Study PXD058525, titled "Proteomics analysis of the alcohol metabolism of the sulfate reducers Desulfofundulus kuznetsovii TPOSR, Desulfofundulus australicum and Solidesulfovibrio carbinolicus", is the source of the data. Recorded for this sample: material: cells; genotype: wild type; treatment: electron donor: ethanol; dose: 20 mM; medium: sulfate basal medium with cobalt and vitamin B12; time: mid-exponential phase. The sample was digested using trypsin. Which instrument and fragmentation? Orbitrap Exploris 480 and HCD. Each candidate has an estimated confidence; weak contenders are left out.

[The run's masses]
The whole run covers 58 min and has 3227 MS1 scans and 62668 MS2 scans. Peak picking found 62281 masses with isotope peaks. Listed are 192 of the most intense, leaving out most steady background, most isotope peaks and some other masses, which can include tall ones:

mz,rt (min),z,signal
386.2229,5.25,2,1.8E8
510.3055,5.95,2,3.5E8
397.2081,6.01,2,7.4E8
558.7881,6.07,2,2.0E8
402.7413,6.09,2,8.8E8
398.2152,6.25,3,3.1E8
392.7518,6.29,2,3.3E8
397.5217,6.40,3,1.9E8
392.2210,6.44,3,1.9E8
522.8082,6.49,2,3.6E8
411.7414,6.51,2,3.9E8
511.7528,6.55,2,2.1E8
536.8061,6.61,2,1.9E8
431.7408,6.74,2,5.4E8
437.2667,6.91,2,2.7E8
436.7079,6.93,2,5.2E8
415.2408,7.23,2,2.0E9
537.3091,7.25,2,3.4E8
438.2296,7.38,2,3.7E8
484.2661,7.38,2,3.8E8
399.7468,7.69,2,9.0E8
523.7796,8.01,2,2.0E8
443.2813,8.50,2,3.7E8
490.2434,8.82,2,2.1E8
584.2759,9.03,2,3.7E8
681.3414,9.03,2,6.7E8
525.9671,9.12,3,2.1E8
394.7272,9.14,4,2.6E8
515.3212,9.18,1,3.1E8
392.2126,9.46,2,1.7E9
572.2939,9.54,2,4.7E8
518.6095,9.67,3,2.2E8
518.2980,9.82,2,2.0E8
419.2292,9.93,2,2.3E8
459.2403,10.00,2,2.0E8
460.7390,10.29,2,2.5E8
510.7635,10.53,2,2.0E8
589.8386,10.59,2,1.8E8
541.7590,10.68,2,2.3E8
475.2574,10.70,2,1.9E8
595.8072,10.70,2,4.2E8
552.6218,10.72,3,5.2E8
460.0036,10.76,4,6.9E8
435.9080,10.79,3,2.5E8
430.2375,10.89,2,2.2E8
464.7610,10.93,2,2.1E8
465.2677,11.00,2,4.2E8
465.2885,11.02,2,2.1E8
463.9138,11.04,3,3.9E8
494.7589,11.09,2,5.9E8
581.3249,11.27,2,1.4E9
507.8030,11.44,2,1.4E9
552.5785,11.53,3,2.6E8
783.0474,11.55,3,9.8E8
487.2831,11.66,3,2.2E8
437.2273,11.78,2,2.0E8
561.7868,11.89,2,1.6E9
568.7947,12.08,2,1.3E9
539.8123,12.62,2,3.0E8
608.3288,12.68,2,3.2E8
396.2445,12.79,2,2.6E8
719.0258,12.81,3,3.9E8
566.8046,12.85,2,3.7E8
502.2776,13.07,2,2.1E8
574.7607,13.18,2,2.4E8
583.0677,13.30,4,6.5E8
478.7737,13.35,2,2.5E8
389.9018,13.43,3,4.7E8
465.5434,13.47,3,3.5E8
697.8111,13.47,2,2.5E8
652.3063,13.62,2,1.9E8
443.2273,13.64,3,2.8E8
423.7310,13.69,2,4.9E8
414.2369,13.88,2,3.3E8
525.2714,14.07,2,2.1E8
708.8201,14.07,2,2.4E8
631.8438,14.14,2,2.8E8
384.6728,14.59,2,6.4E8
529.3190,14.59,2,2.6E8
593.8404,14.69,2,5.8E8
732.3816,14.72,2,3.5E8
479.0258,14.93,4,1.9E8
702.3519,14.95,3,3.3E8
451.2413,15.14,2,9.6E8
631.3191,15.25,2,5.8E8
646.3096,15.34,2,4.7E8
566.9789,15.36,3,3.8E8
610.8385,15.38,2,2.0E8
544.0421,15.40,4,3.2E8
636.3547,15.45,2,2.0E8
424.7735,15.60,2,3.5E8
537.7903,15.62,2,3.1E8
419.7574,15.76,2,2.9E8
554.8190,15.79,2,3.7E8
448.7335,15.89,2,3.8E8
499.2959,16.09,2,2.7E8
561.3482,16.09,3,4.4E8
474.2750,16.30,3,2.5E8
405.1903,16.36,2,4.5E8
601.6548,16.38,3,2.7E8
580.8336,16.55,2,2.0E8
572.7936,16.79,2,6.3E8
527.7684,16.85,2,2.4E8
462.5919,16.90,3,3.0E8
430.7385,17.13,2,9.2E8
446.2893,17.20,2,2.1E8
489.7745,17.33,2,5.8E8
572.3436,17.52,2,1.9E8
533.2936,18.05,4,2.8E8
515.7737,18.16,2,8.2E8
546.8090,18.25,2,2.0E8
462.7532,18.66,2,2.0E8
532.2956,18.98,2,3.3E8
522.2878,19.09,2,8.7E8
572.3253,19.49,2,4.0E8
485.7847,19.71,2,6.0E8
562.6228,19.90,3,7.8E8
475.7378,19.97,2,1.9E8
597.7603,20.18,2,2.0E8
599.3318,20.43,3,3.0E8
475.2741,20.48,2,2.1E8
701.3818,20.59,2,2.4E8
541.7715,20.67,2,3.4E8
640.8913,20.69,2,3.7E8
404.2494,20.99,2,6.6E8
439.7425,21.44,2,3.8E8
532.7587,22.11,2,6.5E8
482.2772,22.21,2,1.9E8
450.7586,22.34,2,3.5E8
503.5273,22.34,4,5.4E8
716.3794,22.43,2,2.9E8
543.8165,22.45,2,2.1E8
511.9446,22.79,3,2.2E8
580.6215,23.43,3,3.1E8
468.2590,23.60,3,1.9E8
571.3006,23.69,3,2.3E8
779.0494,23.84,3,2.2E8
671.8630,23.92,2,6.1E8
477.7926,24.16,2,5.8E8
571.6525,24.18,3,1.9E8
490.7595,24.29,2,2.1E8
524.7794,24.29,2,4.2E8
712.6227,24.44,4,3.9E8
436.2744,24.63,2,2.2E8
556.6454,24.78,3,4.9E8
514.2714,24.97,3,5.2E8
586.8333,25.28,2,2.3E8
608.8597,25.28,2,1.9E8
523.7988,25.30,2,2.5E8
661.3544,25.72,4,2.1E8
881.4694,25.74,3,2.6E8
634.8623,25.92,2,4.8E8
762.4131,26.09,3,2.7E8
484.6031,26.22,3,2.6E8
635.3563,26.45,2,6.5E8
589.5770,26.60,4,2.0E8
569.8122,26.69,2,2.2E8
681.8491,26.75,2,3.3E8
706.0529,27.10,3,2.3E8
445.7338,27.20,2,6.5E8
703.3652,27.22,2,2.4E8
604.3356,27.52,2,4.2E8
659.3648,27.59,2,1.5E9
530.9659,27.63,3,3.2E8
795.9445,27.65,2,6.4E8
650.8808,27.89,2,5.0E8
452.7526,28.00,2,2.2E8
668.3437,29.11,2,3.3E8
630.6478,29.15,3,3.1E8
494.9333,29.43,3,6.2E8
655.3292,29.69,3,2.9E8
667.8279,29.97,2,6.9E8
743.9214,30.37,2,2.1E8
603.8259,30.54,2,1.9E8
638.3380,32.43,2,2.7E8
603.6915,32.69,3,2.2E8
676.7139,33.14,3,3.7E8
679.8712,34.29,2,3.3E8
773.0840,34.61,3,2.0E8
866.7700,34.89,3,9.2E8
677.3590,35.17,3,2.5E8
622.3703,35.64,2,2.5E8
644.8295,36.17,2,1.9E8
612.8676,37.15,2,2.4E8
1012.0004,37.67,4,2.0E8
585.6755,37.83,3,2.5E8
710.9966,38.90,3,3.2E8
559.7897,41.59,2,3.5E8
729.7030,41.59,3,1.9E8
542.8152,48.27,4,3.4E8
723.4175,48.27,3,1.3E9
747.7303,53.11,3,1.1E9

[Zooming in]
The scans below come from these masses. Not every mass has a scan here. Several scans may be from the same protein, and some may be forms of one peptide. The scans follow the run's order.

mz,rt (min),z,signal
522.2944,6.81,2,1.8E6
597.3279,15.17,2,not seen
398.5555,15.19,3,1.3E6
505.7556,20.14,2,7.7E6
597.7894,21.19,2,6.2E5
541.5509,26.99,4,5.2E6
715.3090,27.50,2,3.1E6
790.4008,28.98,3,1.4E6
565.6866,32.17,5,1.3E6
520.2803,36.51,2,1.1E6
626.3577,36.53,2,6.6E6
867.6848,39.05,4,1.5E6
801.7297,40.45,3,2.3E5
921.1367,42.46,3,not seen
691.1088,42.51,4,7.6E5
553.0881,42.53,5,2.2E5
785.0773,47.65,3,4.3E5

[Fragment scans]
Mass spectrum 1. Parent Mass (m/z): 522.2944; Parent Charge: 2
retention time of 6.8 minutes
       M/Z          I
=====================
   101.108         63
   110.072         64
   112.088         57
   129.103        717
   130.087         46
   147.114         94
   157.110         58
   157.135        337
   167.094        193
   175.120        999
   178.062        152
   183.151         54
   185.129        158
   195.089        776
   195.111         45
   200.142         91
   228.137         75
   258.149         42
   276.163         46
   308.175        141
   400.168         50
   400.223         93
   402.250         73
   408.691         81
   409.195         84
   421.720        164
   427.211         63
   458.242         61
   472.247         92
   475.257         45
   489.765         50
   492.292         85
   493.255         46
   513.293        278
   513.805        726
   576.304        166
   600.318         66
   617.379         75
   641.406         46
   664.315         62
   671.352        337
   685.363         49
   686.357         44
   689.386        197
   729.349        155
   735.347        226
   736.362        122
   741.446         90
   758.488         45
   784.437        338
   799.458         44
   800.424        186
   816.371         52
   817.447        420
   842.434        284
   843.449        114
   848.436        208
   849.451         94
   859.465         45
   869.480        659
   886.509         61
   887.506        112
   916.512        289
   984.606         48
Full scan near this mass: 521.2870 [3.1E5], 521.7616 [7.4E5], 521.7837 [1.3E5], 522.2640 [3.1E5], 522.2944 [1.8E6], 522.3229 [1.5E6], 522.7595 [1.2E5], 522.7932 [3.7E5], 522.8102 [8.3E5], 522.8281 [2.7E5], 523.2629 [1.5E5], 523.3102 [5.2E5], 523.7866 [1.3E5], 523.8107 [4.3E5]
Leading candidate: not identified

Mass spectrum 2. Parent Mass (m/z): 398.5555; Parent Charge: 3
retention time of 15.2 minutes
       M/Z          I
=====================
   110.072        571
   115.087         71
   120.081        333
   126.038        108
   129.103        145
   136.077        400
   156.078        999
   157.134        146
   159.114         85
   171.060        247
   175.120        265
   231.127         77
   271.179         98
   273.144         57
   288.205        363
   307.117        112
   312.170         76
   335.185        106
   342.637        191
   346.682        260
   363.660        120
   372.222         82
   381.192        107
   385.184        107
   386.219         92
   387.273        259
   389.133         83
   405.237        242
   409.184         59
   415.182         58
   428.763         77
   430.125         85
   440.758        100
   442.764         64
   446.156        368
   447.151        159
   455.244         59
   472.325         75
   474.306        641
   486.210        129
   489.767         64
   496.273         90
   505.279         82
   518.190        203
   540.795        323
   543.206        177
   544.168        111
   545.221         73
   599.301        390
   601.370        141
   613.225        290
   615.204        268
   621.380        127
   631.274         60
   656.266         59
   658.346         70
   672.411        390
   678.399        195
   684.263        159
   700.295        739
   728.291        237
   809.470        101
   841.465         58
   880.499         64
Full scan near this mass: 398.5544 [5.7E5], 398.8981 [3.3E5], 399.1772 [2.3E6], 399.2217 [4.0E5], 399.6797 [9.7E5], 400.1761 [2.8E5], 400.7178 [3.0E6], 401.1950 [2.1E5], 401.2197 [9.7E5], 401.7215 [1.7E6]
Leading candidate: SKHYGFSVLR
Reliability: 0.99
Protein: Peptidase M16 (C3Y92_01585, A0A4P6HFW0, Solidesulfovibrio carbinolicus)
Fragment assignments: 110.072 = imm H; 120.081 = imm F; 136.077 = imm Y; 175.120 = y1; 271.179 = y2-NH3; 288.205 = y2; 335.185 = b3-H2O; 387.273 = y3; 474.306 = y4; 489.767 = y8^2; 621.380 = y5; 678.399 = y6; 841.465 = y7

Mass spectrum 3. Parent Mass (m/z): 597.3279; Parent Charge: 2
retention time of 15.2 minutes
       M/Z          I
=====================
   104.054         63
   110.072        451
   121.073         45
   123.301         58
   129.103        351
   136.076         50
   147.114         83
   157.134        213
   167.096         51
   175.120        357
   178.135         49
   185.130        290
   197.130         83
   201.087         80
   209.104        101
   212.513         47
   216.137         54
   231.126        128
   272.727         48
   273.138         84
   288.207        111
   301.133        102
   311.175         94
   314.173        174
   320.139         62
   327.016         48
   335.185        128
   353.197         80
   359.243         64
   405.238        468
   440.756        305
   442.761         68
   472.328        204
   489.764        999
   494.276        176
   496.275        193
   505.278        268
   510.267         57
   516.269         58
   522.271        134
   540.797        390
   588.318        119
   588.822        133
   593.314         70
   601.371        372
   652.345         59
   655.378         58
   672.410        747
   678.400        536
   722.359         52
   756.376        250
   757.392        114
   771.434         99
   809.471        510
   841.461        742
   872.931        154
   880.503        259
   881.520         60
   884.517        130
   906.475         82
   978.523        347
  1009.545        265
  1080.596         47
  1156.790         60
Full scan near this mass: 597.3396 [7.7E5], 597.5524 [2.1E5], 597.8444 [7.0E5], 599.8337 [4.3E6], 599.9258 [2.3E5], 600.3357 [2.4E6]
The same neutral mass as scan 2, in a different charge state and at about the same time. Shared peaks include scan 2's y1, y2, y6, y7 and y8^2.
Leading candidate: SKHYGFSVLR
Reliability: 0.98
Protein: Peptidase M16 (C3Y92_01585, A0A4P6HFW0, Solidesulfovibrio carbinolicus)
Fragment assignments: 110.072 = imm H; 136.076 = imm Y; 175.120 = y1; 216.137 = b2; 288.207 = y2; 335.185 = b3-H2O; 353.197 = b3; 489.764 = y8^2; 510.267 = b9^2; 516.269 = b4; 588.318 = parent-H2O^2; 588.822 = parent-NH3^2; 678.400 = y6; 841.461 = y7; 978.523 = y8
Probably mixed in: LAEAHAELAIR (2+, m/z 597.34): 185.130 = b2; 314.173 = b3; 359.243 = y3; 472.328 = y4; 522.271 = b5; 601.371 = y5; 672.410 = y6; 809.471 = y7; 880.503 = y8; 906.475 = b9; 1009.545 = y9

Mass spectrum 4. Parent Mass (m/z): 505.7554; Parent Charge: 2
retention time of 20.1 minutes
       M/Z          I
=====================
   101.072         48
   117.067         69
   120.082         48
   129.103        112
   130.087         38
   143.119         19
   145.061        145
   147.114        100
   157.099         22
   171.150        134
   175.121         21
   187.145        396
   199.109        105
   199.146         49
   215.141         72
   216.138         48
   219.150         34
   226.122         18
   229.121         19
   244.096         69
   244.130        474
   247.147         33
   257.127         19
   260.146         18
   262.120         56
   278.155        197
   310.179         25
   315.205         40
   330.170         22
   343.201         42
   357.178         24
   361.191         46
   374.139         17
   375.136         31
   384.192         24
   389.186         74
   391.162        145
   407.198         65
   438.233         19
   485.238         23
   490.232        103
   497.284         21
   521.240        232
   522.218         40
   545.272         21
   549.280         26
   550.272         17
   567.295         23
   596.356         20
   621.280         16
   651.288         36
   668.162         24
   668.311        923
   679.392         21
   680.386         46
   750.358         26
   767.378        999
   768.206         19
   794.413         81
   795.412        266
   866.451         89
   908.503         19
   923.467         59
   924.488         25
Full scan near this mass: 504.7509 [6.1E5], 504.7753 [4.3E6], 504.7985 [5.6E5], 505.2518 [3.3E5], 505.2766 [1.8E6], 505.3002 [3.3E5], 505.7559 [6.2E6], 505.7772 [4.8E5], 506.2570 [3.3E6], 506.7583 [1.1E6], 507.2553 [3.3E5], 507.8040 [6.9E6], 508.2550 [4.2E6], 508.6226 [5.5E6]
Leading candidate: SGVVFNEMK
Reliability: 0.99
Protein: Peptidase M16 (C3Y92_01585, A0A4P6HFW0, Solidesulfovibrio carbinolicus)
Fragment assignments: 117.067 = a2; 120.082 = imm F; 129.103 = y1-H2O; 130.087 = y1-NH3; 145.061 = b2; 147.114 = y1; 157.099 = int GV; 171.150 = int VV-CO; 199.146 = int VV; 216.138 = a3; 219.150 = int VF-CO; 226.122 = b3-H2O; 244.096 = int NE; 244.130 = b3; 247.147 = int VF; 260.146 = y2-H2O; 262.120 = int FN; 278.155 = y2; 315.205 = a4; 343.201 = b4; 361.191 = int VFN; 375.136 = int NEM; 384.192 = y6^2; 389.186 = y3-H2O; 391.162 = int FNE; 407.198 = y3; 490.232 = int VFNE; 521.240 = y4; 651.288 = y5-NH3; 668.311 = y5; 750.358 = y6-NH3; 767.378 = y6; 866.451 = y7; 923.467 = y8

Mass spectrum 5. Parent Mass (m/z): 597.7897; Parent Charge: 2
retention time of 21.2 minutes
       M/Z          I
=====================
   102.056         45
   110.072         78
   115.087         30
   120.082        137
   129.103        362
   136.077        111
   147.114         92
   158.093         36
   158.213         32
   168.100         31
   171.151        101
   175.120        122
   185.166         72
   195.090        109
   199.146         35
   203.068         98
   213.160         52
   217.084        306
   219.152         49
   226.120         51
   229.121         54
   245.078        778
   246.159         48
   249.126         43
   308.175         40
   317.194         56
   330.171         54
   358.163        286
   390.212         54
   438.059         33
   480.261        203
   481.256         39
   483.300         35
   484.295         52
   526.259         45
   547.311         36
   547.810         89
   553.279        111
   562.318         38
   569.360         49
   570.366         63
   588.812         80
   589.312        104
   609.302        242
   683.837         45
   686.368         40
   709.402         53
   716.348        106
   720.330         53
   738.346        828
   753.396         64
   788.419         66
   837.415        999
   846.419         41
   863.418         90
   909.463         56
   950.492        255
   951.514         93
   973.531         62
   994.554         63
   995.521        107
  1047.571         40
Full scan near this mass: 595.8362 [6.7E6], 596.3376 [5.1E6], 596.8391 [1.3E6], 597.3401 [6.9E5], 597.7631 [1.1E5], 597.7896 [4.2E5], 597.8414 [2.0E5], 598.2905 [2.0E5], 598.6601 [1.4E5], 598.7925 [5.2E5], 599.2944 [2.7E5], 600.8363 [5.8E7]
Leading candidate: DEIVEEYAAR
Reliability: 0.99
Protein: Peptidase M16 (C3Y92_01585, A0A4P6HFW0, Solidesulfovibrio carbinolicus)
Fragment assignments: 102.056 = imm E; 136.077 = imm Y; 158.093 = y1-NH3; 175.120 = y1; 185.166 = int IV-CO; 213.160 = int IV; 217.084 = a2; 229.121 = int VE; 245.078 = b2; 246.159 = y2; 317.194 = y3; 330.171 = a3; 358.163 = b3; 480.261 = y4; 609.302 = y5; 720.330 = y6-H2O; 738.346 = y6; 837.415 = y7; 950.492 = y8

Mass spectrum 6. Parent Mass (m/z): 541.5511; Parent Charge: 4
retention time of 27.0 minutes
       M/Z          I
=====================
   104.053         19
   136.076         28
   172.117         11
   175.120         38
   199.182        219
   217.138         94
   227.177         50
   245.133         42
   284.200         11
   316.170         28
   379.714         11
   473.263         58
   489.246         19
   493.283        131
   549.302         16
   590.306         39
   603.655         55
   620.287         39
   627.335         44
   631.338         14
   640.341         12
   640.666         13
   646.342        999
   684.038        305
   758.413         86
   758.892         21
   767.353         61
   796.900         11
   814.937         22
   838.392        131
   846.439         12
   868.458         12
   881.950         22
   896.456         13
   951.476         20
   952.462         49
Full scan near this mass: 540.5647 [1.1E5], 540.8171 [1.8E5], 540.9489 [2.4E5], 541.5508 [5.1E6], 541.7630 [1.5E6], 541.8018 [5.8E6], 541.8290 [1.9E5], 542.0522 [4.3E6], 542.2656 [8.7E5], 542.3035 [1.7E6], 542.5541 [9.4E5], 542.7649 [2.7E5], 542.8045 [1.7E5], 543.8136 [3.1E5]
Leading candidate: LLGAYLDRFEARPAASSVAR
Reliability: 0.99
Protein: Peptidase M16 (C3Y92_01585, A0A4P6HFW0, Solidesulfovibrio carbinolicus)
Fragment assignments: 136.076 = imm Y; 175.120 = y1; 199.182 = a2; 227.177 = b2; 284.200 = b3; 379.714 = y8^2; 473.263 = y13^3; 493.283 = y10^2; 549.302 = y15^3; 603.655 = y16^3; 627.335 = y17^3; 631.338 = y12^2; 646.342 = y18^3; 684.038 = y19^3; 758.413 = y8; 814.937 = y15-NH3^2
Probably mixed in: MLAFMEQGR (2+, m/z 541.76): 245.133 = b2; 316.170 = b3; 489.246 = y4; 620.287 = y5; 767.353 = y6; 838.392 = y7; 951.476 = y8

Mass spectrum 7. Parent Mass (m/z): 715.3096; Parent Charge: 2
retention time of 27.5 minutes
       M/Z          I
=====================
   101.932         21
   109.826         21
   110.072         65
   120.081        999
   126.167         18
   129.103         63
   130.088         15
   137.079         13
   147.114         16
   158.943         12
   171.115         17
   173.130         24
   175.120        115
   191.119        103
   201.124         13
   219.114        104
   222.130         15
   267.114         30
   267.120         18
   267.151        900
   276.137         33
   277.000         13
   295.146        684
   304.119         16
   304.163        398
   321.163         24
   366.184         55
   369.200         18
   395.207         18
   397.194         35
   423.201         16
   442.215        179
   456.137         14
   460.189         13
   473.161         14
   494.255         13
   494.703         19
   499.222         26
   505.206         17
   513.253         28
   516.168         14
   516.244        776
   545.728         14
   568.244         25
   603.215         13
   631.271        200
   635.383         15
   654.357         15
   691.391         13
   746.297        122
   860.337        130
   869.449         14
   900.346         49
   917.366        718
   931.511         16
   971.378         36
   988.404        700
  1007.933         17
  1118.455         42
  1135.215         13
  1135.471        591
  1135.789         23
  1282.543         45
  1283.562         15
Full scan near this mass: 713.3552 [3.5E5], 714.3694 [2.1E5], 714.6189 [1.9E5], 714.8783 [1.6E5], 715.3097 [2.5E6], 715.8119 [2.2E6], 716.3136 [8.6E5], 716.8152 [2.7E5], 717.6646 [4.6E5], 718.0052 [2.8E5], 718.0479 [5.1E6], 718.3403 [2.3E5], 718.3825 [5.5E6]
Leading candidate: FFFAGNDDPDER
Reliability: 0.99
Protein: Peptidase M16 (C3Y92_01585, A0A4P6HFW0, Solidesulfovibrio carbinolicus)
Fragment assignments: 120.081 = imm F; 175.120 = y1; 191.119 = int FA-CO; 219.114 = int FA; 267.151 = a2; 276.137 = int FAG; 295.146 = b2; 304.163 = y2; 366.184 = int FFA; 442.215 = b3; 494.703 = y9^2; 499.222 = y4-NH3; 513.253 = b4; 516.244 = y4; 568.244 = y10^2; 631.271 = y5; 746.297 = y6; 860.337 = y7; 900.346 = y8-NH3; 917.366 = y8; 971.378 = y9-NH3; 988.404 = y9; 1118.455 = y10-NH3; 1135.471 = y10; 1282.543 = y11

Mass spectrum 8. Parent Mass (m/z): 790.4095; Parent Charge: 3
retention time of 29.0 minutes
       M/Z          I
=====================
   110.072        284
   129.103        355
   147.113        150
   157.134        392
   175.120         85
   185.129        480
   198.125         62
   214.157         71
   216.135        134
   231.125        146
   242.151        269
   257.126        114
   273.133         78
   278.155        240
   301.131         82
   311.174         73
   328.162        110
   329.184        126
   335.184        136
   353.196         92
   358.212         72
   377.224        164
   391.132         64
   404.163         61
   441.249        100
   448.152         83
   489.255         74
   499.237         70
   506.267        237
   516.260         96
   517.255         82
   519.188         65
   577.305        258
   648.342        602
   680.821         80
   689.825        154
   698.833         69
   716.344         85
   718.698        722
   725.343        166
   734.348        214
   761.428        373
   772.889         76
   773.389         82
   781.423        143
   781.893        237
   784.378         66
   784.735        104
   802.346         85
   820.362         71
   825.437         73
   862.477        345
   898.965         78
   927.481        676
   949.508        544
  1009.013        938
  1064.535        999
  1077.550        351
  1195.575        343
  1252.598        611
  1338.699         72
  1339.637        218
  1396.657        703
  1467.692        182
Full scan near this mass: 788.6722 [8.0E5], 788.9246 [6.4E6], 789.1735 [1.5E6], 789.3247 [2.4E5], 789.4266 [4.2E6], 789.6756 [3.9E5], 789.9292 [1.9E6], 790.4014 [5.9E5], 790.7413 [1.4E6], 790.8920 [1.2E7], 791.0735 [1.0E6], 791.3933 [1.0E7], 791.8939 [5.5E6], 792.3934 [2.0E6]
Compared with scan 3, the neutral mass is about 1175.57 Da heavier. The peaks in common include that scan's b2, b3, b4 and y1. Moved by the same mass, divided by the ion's charge: that scan's y8^2 to 1077.550 (y18^2 here).
Leading candidate: SKHYGFSVLRDEIVEEYAAR
Reliability: 0.90
Protein: Peptidase M16 (C3Y92_01585, A0A4P6HFW0, Solidesulfovibrio carbinolicus)
Fragment assignments: 110.072 = imm H; 175.120 = y1; 198.125 = b2-H2O; 216.135 = b2; 335.184 = b3-H2O; 353.196 = b3; 499.237 = b4-NH3; 516.260 = b4; 718.698 = y18^3; 784.735 = parent-NH3^3; 825.437 = y14^2; 898.965 = y15^2; 927.481 = y16^2; 1009.013 = y17^2; 1077.550 = y18^2

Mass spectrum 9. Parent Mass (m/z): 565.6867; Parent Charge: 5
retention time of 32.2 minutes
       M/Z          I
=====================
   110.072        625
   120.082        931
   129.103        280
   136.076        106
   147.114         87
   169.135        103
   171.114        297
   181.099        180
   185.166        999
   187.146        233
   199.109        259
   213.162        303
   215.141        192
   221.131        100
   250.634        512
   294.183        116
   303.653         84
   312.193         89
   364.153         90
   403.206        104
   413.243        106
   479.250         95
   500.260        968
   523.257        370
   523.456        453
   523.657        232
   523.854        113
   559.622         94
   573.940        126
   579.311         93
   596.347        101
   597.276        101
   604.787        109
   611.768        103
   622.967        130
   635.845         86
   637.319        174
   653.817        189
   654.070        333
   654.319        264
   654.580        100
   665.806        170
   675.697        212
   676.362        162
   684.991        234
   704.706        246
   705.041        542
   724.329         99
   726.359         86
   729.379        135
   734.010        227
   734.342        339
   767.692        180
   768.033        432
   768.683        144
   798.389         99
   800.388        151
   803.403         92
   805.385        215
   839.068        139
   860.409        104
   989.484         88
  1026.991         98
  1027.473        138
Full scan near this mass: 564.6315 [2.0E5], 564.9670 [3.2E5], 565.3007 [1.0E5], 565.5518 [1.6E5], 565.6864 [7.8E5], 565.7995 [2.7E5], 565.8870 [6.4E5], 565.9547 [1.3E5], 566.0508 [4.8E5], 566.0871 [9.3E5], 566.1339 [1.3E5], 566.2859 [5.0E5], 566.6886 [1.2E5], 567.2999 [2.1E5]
Leading candidate: VIPTLTFDAFKNFHETYYHPGNGR
Reliability: 0.99
Protein: Peptidase M16 (C3Y92_01585, A0A4P6HFW0, Solidesulfovibrio carbinolicus)
Fragment assignments: 110.072 = imm H; 120.082 = imm F; 136.076 = imm Y; 171.114 = int PT-CO; 181.099 = int PT-H2O; 185.166 = a2; 187.146 = int TL-CO; 199.109 = int PT; 213.162 = b2; 215.141 = int TL; 250.634 = y5^2; 294.183 = int IPT-H2O; 312.193 = int IPT; 364.153 = int TFD; 403.206 = y4; 413.243 = int PTLT; 500.260 = y5; 523.257 = y22^5; 523.456 = y22^5 iso1; 523.657 = y22^5 iso2; 523.854 = y22^5 iso3; 573.940 = y14^3; 597.276 = y10^2; 622.967 = y15^3; 637.319 = y6; 665.806 = y11^2; 684.991 = y17^3; 734.010 = y18^3; 734.342 = y18^3 iso1; 767.692 = y19^3; 768.033 = y19^3 iso1; 800.388 = y7; 805.385 = y20^3; 839.068 = y21^3; 860.409 = y14^2; 1026.991 = y17^2

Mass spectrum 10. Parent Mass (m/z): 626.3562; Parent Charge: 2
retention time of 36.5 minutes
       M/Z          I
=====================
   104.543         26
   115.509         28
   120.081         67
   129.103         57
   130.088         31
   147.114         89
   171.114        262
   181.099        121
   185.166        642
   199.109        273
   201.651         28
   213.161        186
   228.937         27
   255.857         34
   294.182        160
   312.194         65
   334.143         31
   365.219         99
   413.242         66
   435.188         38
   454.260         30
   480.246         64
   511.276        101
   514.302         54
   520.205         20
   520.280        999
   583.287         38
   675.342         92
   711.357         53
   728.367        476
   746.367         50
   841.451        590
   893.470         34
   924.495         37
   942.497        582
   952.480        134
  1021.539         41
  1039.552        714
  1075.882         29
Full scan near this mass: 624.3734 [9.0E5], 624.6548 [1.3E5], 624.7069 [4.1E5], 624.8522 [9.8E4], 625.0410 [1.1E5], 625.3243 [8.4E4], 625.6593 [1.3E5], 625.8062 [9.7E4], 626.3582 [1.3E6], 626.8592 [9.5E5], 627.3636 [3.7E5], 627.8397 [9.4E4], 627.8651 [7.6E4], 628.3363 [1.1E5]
Leading candidate: VIPTLTFDAFK
Reliability: 0.99
Protein: Peptidase M16 (C3Y92_01585, A0A4P6HFW0, Solidesulfovibrio carbinolicus)
Fragment assignments: 120.081 = imm F; 129.103 = y1-H2O; 130.088 = y1-NH3; 147.114 = y1; 171.114 = int PT-CO; 181.099 = int PT-H2O; 185.166 = a2; 199.109 = int PT; 213.161 = b2; 294.182 = y2; 312.194 = int IPT; 334.143 = int FDA; 365.219 = y3; 413.242 = int PTLT; 435.188 = int TFDA; 480.246 = y4; 511.276 = y9-H2O^2; 520.280 = y9^2; 675.342 = int PTLTFD; 728.367 = y6; 841.451 = y7; 924.495 = y8-H2O; 942.497 = y8; 1021.539 = y9-H2O; 1039.552 = y9

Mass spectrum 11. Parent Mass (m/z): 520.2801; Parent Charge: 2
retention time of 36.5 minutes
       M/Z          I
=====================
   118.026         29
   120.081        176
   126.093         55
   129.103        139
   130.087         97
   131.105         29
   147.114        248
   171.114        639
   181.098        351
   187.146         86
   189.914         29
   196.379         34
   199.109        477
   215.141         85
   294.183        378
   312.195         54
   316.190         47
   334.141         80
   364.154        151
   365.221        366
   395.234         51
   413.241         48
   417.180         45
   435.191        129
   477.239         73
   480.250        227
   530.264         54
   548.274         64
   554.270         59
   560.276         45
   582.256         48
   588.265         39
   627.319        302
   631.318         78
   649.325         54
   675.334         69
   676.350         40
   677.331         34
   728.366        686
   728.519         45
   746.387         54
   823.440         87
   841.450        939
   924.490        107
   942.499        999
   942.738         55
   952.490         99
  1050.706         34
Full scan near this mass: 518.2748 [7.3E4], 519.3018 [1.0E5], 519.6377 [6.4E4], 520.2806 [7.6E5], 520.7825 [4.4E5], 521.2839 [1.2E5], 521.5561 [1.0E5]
Relative to scan 10, this peptide measures about 212.15 Da lighter. The two peak together, so the shorter may have broken off the longer in the ion source. Recurring here: scan 10's y1, y2, y3, y4, y6, y7 and y8.
Leading candidate: PTLTFDAFK
Reliability: 0.99
Protein: Peptidase M16 (C3Y92_01585, A0A4P6HFW0, Solidesulfovibrio carbinolicus)
Fragment assignments: 120.081 = imm F; 129.103 = y1-H2O; 130.087 = y1-NH3; 147.114 = y1; 171.114 = a2; 181.098 = b2-H2O; 187.146 = int TL-CO; 199.109 = b2; 215.141 = int TL; 294.183 = y2; 312.195 = b3; 316.190 = int TLT; 334.141 = int FDA; 364.154 = int TFD; 365.221 = y3; 395.234 = b4-H2O; 413.241 = b4; 435.191 = int TFDA; 477.239 = int LTFD; 480.250 = y4; 627.319 = y5; 675.334 = b6; 728.366 = y6; 823.440 = y7-H2O; 841.450 = y7; 924.490 = y8-H2O; 942.499 = y8

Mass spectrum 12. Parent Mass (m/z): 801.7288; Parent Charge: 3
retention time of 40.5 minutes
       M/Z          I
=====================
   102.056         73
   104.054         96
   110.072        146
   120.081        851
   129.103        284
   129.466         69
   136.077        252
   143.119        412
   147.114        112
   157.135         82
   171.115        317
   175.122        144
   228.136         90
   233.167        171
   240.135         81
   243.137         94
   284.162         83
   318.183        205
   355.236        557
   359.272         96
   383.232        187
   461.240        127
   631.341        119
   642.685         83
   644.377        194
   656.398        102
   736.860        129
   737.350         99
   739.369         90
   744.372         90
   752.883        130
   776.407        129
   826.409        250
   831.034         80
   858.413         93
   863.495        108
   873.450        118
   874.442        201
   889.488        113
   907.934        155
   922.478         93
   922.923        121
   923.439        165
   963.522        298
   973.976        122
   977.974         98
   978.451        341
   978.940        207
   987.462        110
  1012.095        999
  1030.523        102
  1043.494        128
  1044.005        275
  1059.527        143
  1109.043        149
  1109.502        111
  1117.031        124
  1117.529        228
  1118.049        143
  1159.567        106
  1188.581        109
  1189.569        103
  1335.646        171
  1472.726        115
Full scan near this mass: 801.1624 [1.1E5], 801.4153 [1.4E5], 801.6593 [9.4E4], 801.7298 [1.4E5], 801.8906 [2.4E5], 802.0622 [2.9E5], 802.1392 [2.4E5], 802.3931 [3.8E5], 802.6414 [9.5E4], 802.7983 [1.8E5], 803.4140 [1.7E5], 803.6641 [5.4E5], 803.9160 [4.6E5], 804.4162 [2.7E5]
Leading candidate: AVFLQEGWHFEWNDGGELIR
Reliability: 0.99
Protein: Peptidase M16 (C3Y92_01585, A0A4P6HFW0, Solidesulfovibrio carbinolicus)
Fragment assignments: 102.056 = imm E; 110.072 = imm H; 120.081 = imm F; 143.119 = a2; 171.115 = b2; 175.122 = y1; 318.183 = b3; 644.377 = y6; 736.860 = y12^2; 858.413 = y14^2; 873.450 = y8; 922.923 = y15^2; 978.451 = y16-NH3^2; 1043.494 = y17^2; 1044.005 = y17^2 iso1; 1059.527 = y9; 1117.031 = y18^2; 1117.529 = y18^2 iso1; 1188.581 = y10; 1335.646 = y11; 1472.726 = y12

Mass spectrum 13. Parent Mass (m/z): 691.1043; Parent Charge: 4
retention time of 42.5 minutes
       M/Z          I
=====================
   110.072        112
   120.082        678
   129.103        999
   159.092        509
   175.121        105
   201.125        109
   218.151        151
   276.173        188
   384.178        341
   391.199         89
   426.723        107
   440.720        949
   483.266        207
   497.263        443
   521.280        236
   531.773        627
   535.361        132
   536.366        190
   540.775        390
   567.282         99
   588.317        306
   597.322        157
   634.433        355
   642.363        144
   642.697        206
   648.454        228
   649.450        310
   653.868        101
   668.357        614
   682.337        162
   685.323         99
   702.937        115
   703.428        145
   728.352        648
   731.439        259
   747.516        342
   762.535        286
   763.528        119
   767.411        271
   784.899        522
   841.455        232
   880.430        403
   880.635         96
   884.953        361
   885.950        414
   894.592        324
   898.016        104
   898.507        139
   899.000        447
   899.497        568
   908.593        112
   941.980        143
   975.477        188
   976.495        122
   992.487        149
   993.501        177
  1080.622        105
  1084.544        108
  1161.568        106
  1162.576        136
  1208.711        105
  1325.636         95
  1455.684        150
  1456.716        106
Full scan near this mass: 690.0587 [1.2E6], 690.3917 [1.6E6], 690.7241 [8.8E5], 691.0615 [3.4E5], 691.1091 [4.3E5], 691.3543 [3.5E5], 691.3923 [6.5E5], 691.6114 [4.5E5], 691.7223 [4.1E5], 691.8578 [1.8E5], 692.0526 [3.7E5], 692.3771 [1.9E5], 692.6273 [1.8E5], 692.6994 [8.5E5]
Leading candidate: HDRTGAELLSLISDDENKVFGAAFR
Reliability: 0.90
Protein: Peptidase M16 (C3Y92_01585, A0A4P6HFW0, Solidesulfovibrio carbinolicus)
Fragment assignments: 110.072 = imm H; 120.082 = imm F; 175.121 = y1; 201.125 = int LS; 384.178 = b7^2; 440.720 = b8^2; 497.263 = b9^2; 521.280 = y5; 531.773 = b10-H2O^2; 540.775 = b10^2; 588.317 = b11-H2O^2; 597.322 = b11^2; 653.868 = b12^2; 668.357 = y6; 728.352 = y13^2; 767.411 = y7; 784.899 = y14^2; 880.430 = b8; 884.953 = y16^2; 976.495 = b9-NH3; 993.501 = b9; 1455.684 = y13

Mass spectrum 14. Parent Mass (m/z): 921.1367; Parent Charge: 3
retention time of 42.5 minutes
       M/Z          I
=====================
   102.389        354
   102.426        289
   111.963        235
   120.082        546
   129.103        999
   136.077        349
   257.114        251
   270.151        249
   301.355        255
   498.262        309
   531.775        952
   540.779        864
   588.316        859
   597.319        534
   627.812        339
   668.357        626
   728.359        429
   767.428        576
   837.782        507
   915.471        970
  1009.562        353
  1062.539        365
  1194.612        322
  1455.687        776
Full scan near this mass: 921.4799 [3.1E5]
The same neutral mass as scan 13, in a different charge state and at about the same time. Shared peaks include that scan's b10^2, b11^2, y6, y7, y13 and y13^2.
Leading candidate: HDRTGAELLSLISDDENKVFGAAFR
Reliability: 0.90
Protein: Peptidase M16 (C3Y92_01585, A0A4P6HFW0, Solidesulfovibrio carbinolicus)
Fragment assignments: 120.082 = imm F; 531.775 = b10-H2O^2; 540.779 = b10^2; 588.316 = b11-H2O^2; 597.319 = b11^2; 668.357 = y6; 728.359 = y13^2; 767.428 = y7; 915.471 = parent-NH3^3; 1009.562 = y9; 1062.539 = y19^2; 1455.687 = y13

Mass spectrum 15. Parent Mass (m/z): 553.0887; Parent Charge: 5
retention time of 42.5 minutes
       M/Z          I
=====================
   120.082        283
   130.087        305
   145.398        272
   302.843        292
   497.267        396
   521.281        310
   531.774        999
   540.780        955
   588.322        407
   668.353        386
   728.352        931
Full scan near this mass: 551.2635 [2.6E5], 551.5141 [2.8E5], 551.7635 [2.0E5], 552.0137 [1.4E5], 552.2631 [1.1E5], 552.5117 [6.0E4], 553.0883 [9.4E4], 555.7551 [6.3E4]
Same neutral mass as scan 14, in a different charge state and at about the same time. The peaks in common include that scan's b10^2, y6 and y13^2.
Leading candidate: HDRTGAELLSLISDDENKVFGAAFR
Reliability: 0.60
Other possibilities: none of these (confidence 0.40)
Protein: Peptidase M16 (C3Y92_01585, A0A4P6HFW0, Solidesulfovibrio carbinolicus), if the peptide is right
Fragment assignments: 120.082 = imm F; 497.267 = b9^2; 521.281 = y5; 531.774 = b10-H2O^2; 540.780 = b10^2; 588.322 = b11-H2O^2; 668.353 = y6; 728.352 = y13^2

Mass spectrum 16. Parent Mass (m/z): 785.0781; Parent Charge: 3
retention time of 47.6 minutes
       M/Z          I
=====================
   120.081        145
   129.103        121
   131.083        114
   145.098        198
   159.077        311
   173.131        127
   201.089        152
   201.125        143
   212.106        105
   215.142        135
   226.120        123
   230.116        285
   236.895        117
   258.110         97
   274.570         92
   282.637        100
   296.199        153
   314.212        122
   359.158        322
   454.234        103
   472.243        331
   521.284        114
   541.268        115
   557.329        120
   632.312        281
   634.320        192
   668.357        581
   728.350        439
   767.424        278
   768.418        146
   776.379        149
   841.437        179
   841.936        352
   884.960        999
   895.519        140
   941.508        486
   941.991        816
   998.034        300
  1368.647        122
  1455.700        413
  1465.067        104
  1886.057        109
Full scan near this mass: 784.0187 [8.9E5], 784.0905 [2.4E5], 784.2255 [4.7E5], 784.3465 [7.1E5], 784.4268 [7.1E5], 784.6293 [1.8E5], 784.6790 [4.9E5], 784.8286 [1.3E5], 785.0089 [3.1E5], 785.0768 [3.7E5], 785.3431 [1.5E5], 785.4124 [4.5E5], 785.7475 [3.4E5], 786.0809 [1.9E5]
Compared with scan 13, the neutral mass is about 408.18 Da lighter. Shared peaks include scan 13's y5, y6, y7, y13, y13^2 and y16^2. Moved by the same mass: that scan's b8 to 472.243 (b5 here).
Leading candidate: TGAELLSLISDDENKVFGAAFR
Reliability: 0.99
Protein: Peptidase M16 (C3Y92_01585, A0A4P6HFW0, Solidesulfovibrio carbinolicus)
Fragment assignments: 120.081 = imm F; 131.083 = a2; 159.077 = b2; 173.131 = int LS-CO; 201.089 = int AE; 201.125 = int LS; 212.106 = b3-H2O; 230.116 = b3; 258.110 = int GAE; 296.199 = int LLS-H2O; 314.212 = int LLS; 359.158 = b4; 454.234 = b5-H2O; 472.243 = b5; 521.284 = y5; 668.357 = y6; 728.350 = y13^2; 767.424 = y7; 776.379 = y14-NH3^2; 841.437 = y15^2; 841.936 = y15^2 iso1; 884.960 = y16^2; 895.519 = y8; 941.508 = y17^2; 998.034 = y18^2; 1368.647 = y12; 1455.700 = y13

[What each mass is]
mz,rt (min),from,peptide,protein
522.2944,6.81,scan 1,unlabelled,-
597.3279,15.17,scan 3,SKHYGFSVLR,Peptidase M16 (A0A4P6HFW0)
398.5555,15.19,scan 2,SKHYGFSVLR,Peptidase M16 (A0A4P6HFW0)
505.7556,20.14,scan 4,SGVVFNEMK,Peptidase M16 (A0A4P6HFW0)
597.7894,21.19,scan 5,DEIVEEYAAR,Peptidase M16 (A0A4P6HFW0)
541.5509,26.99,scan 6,LLGAYLDRFEARPAASSVAR,Peptidase M16 (A0A4P6HFW0)
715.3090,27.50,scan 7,FFFAGNDDPDER,Peptidase M16 (A0A4P6HFW0)
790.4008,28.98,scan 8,SKHYGFSVLRDEIVEEYAAR,Peptidase M16 (A0A4P6HFW0)
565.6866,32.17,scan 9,VIPTLTFDAFKNFHETYYHPGNGR,Peptidase M16 (A0A4P6HFW0)
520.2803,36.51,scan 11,PTLTFDAFK,Peptidase M16 (A0A4P6HFW0)
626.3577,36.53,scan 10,VIPTLTFDAFK,Peptidase M16 (A0A4P6HFW0)
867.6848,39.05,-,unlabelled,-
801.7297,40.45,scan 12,AVFLQEGWHFEWNDGGELIR,Peptidase M16 (A0A4P6HFW0)
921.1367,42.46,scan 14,HDRTGAELLSLISDDENKVFGAAFR,Peptidase M16 (A0A4P6HFW0)
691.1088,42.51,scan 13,HDRTGAELLSLISDDENKVFGAAFR,Peptidase M16 (A0A4P6HFW0)
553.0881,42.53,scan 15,HDRTGAELLSLISDDENKVFGAAFR (uncertain),"Peptidase M16 (A0A4P6HFW0), if the peptide is right"
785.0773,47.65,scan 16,TGAELLSLISDDENKVFGAAFR,Peptidase M16 (A0A4P6HFW0)

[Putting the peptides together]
- Scans 2, 3, 4, 5, 6, 7, 8, 9, 10, 11, 12, 13, 14 and 16: 12 peptides of Peptidase M16 (C3Y92_01585, A0A4P6HFW0, Solidesulfovibrio carbinolicus). These scans cover residues 2-21, 27-51, 133-161, 195-230 and 233-252 of its 970 residues. Scan 15 may belong here too.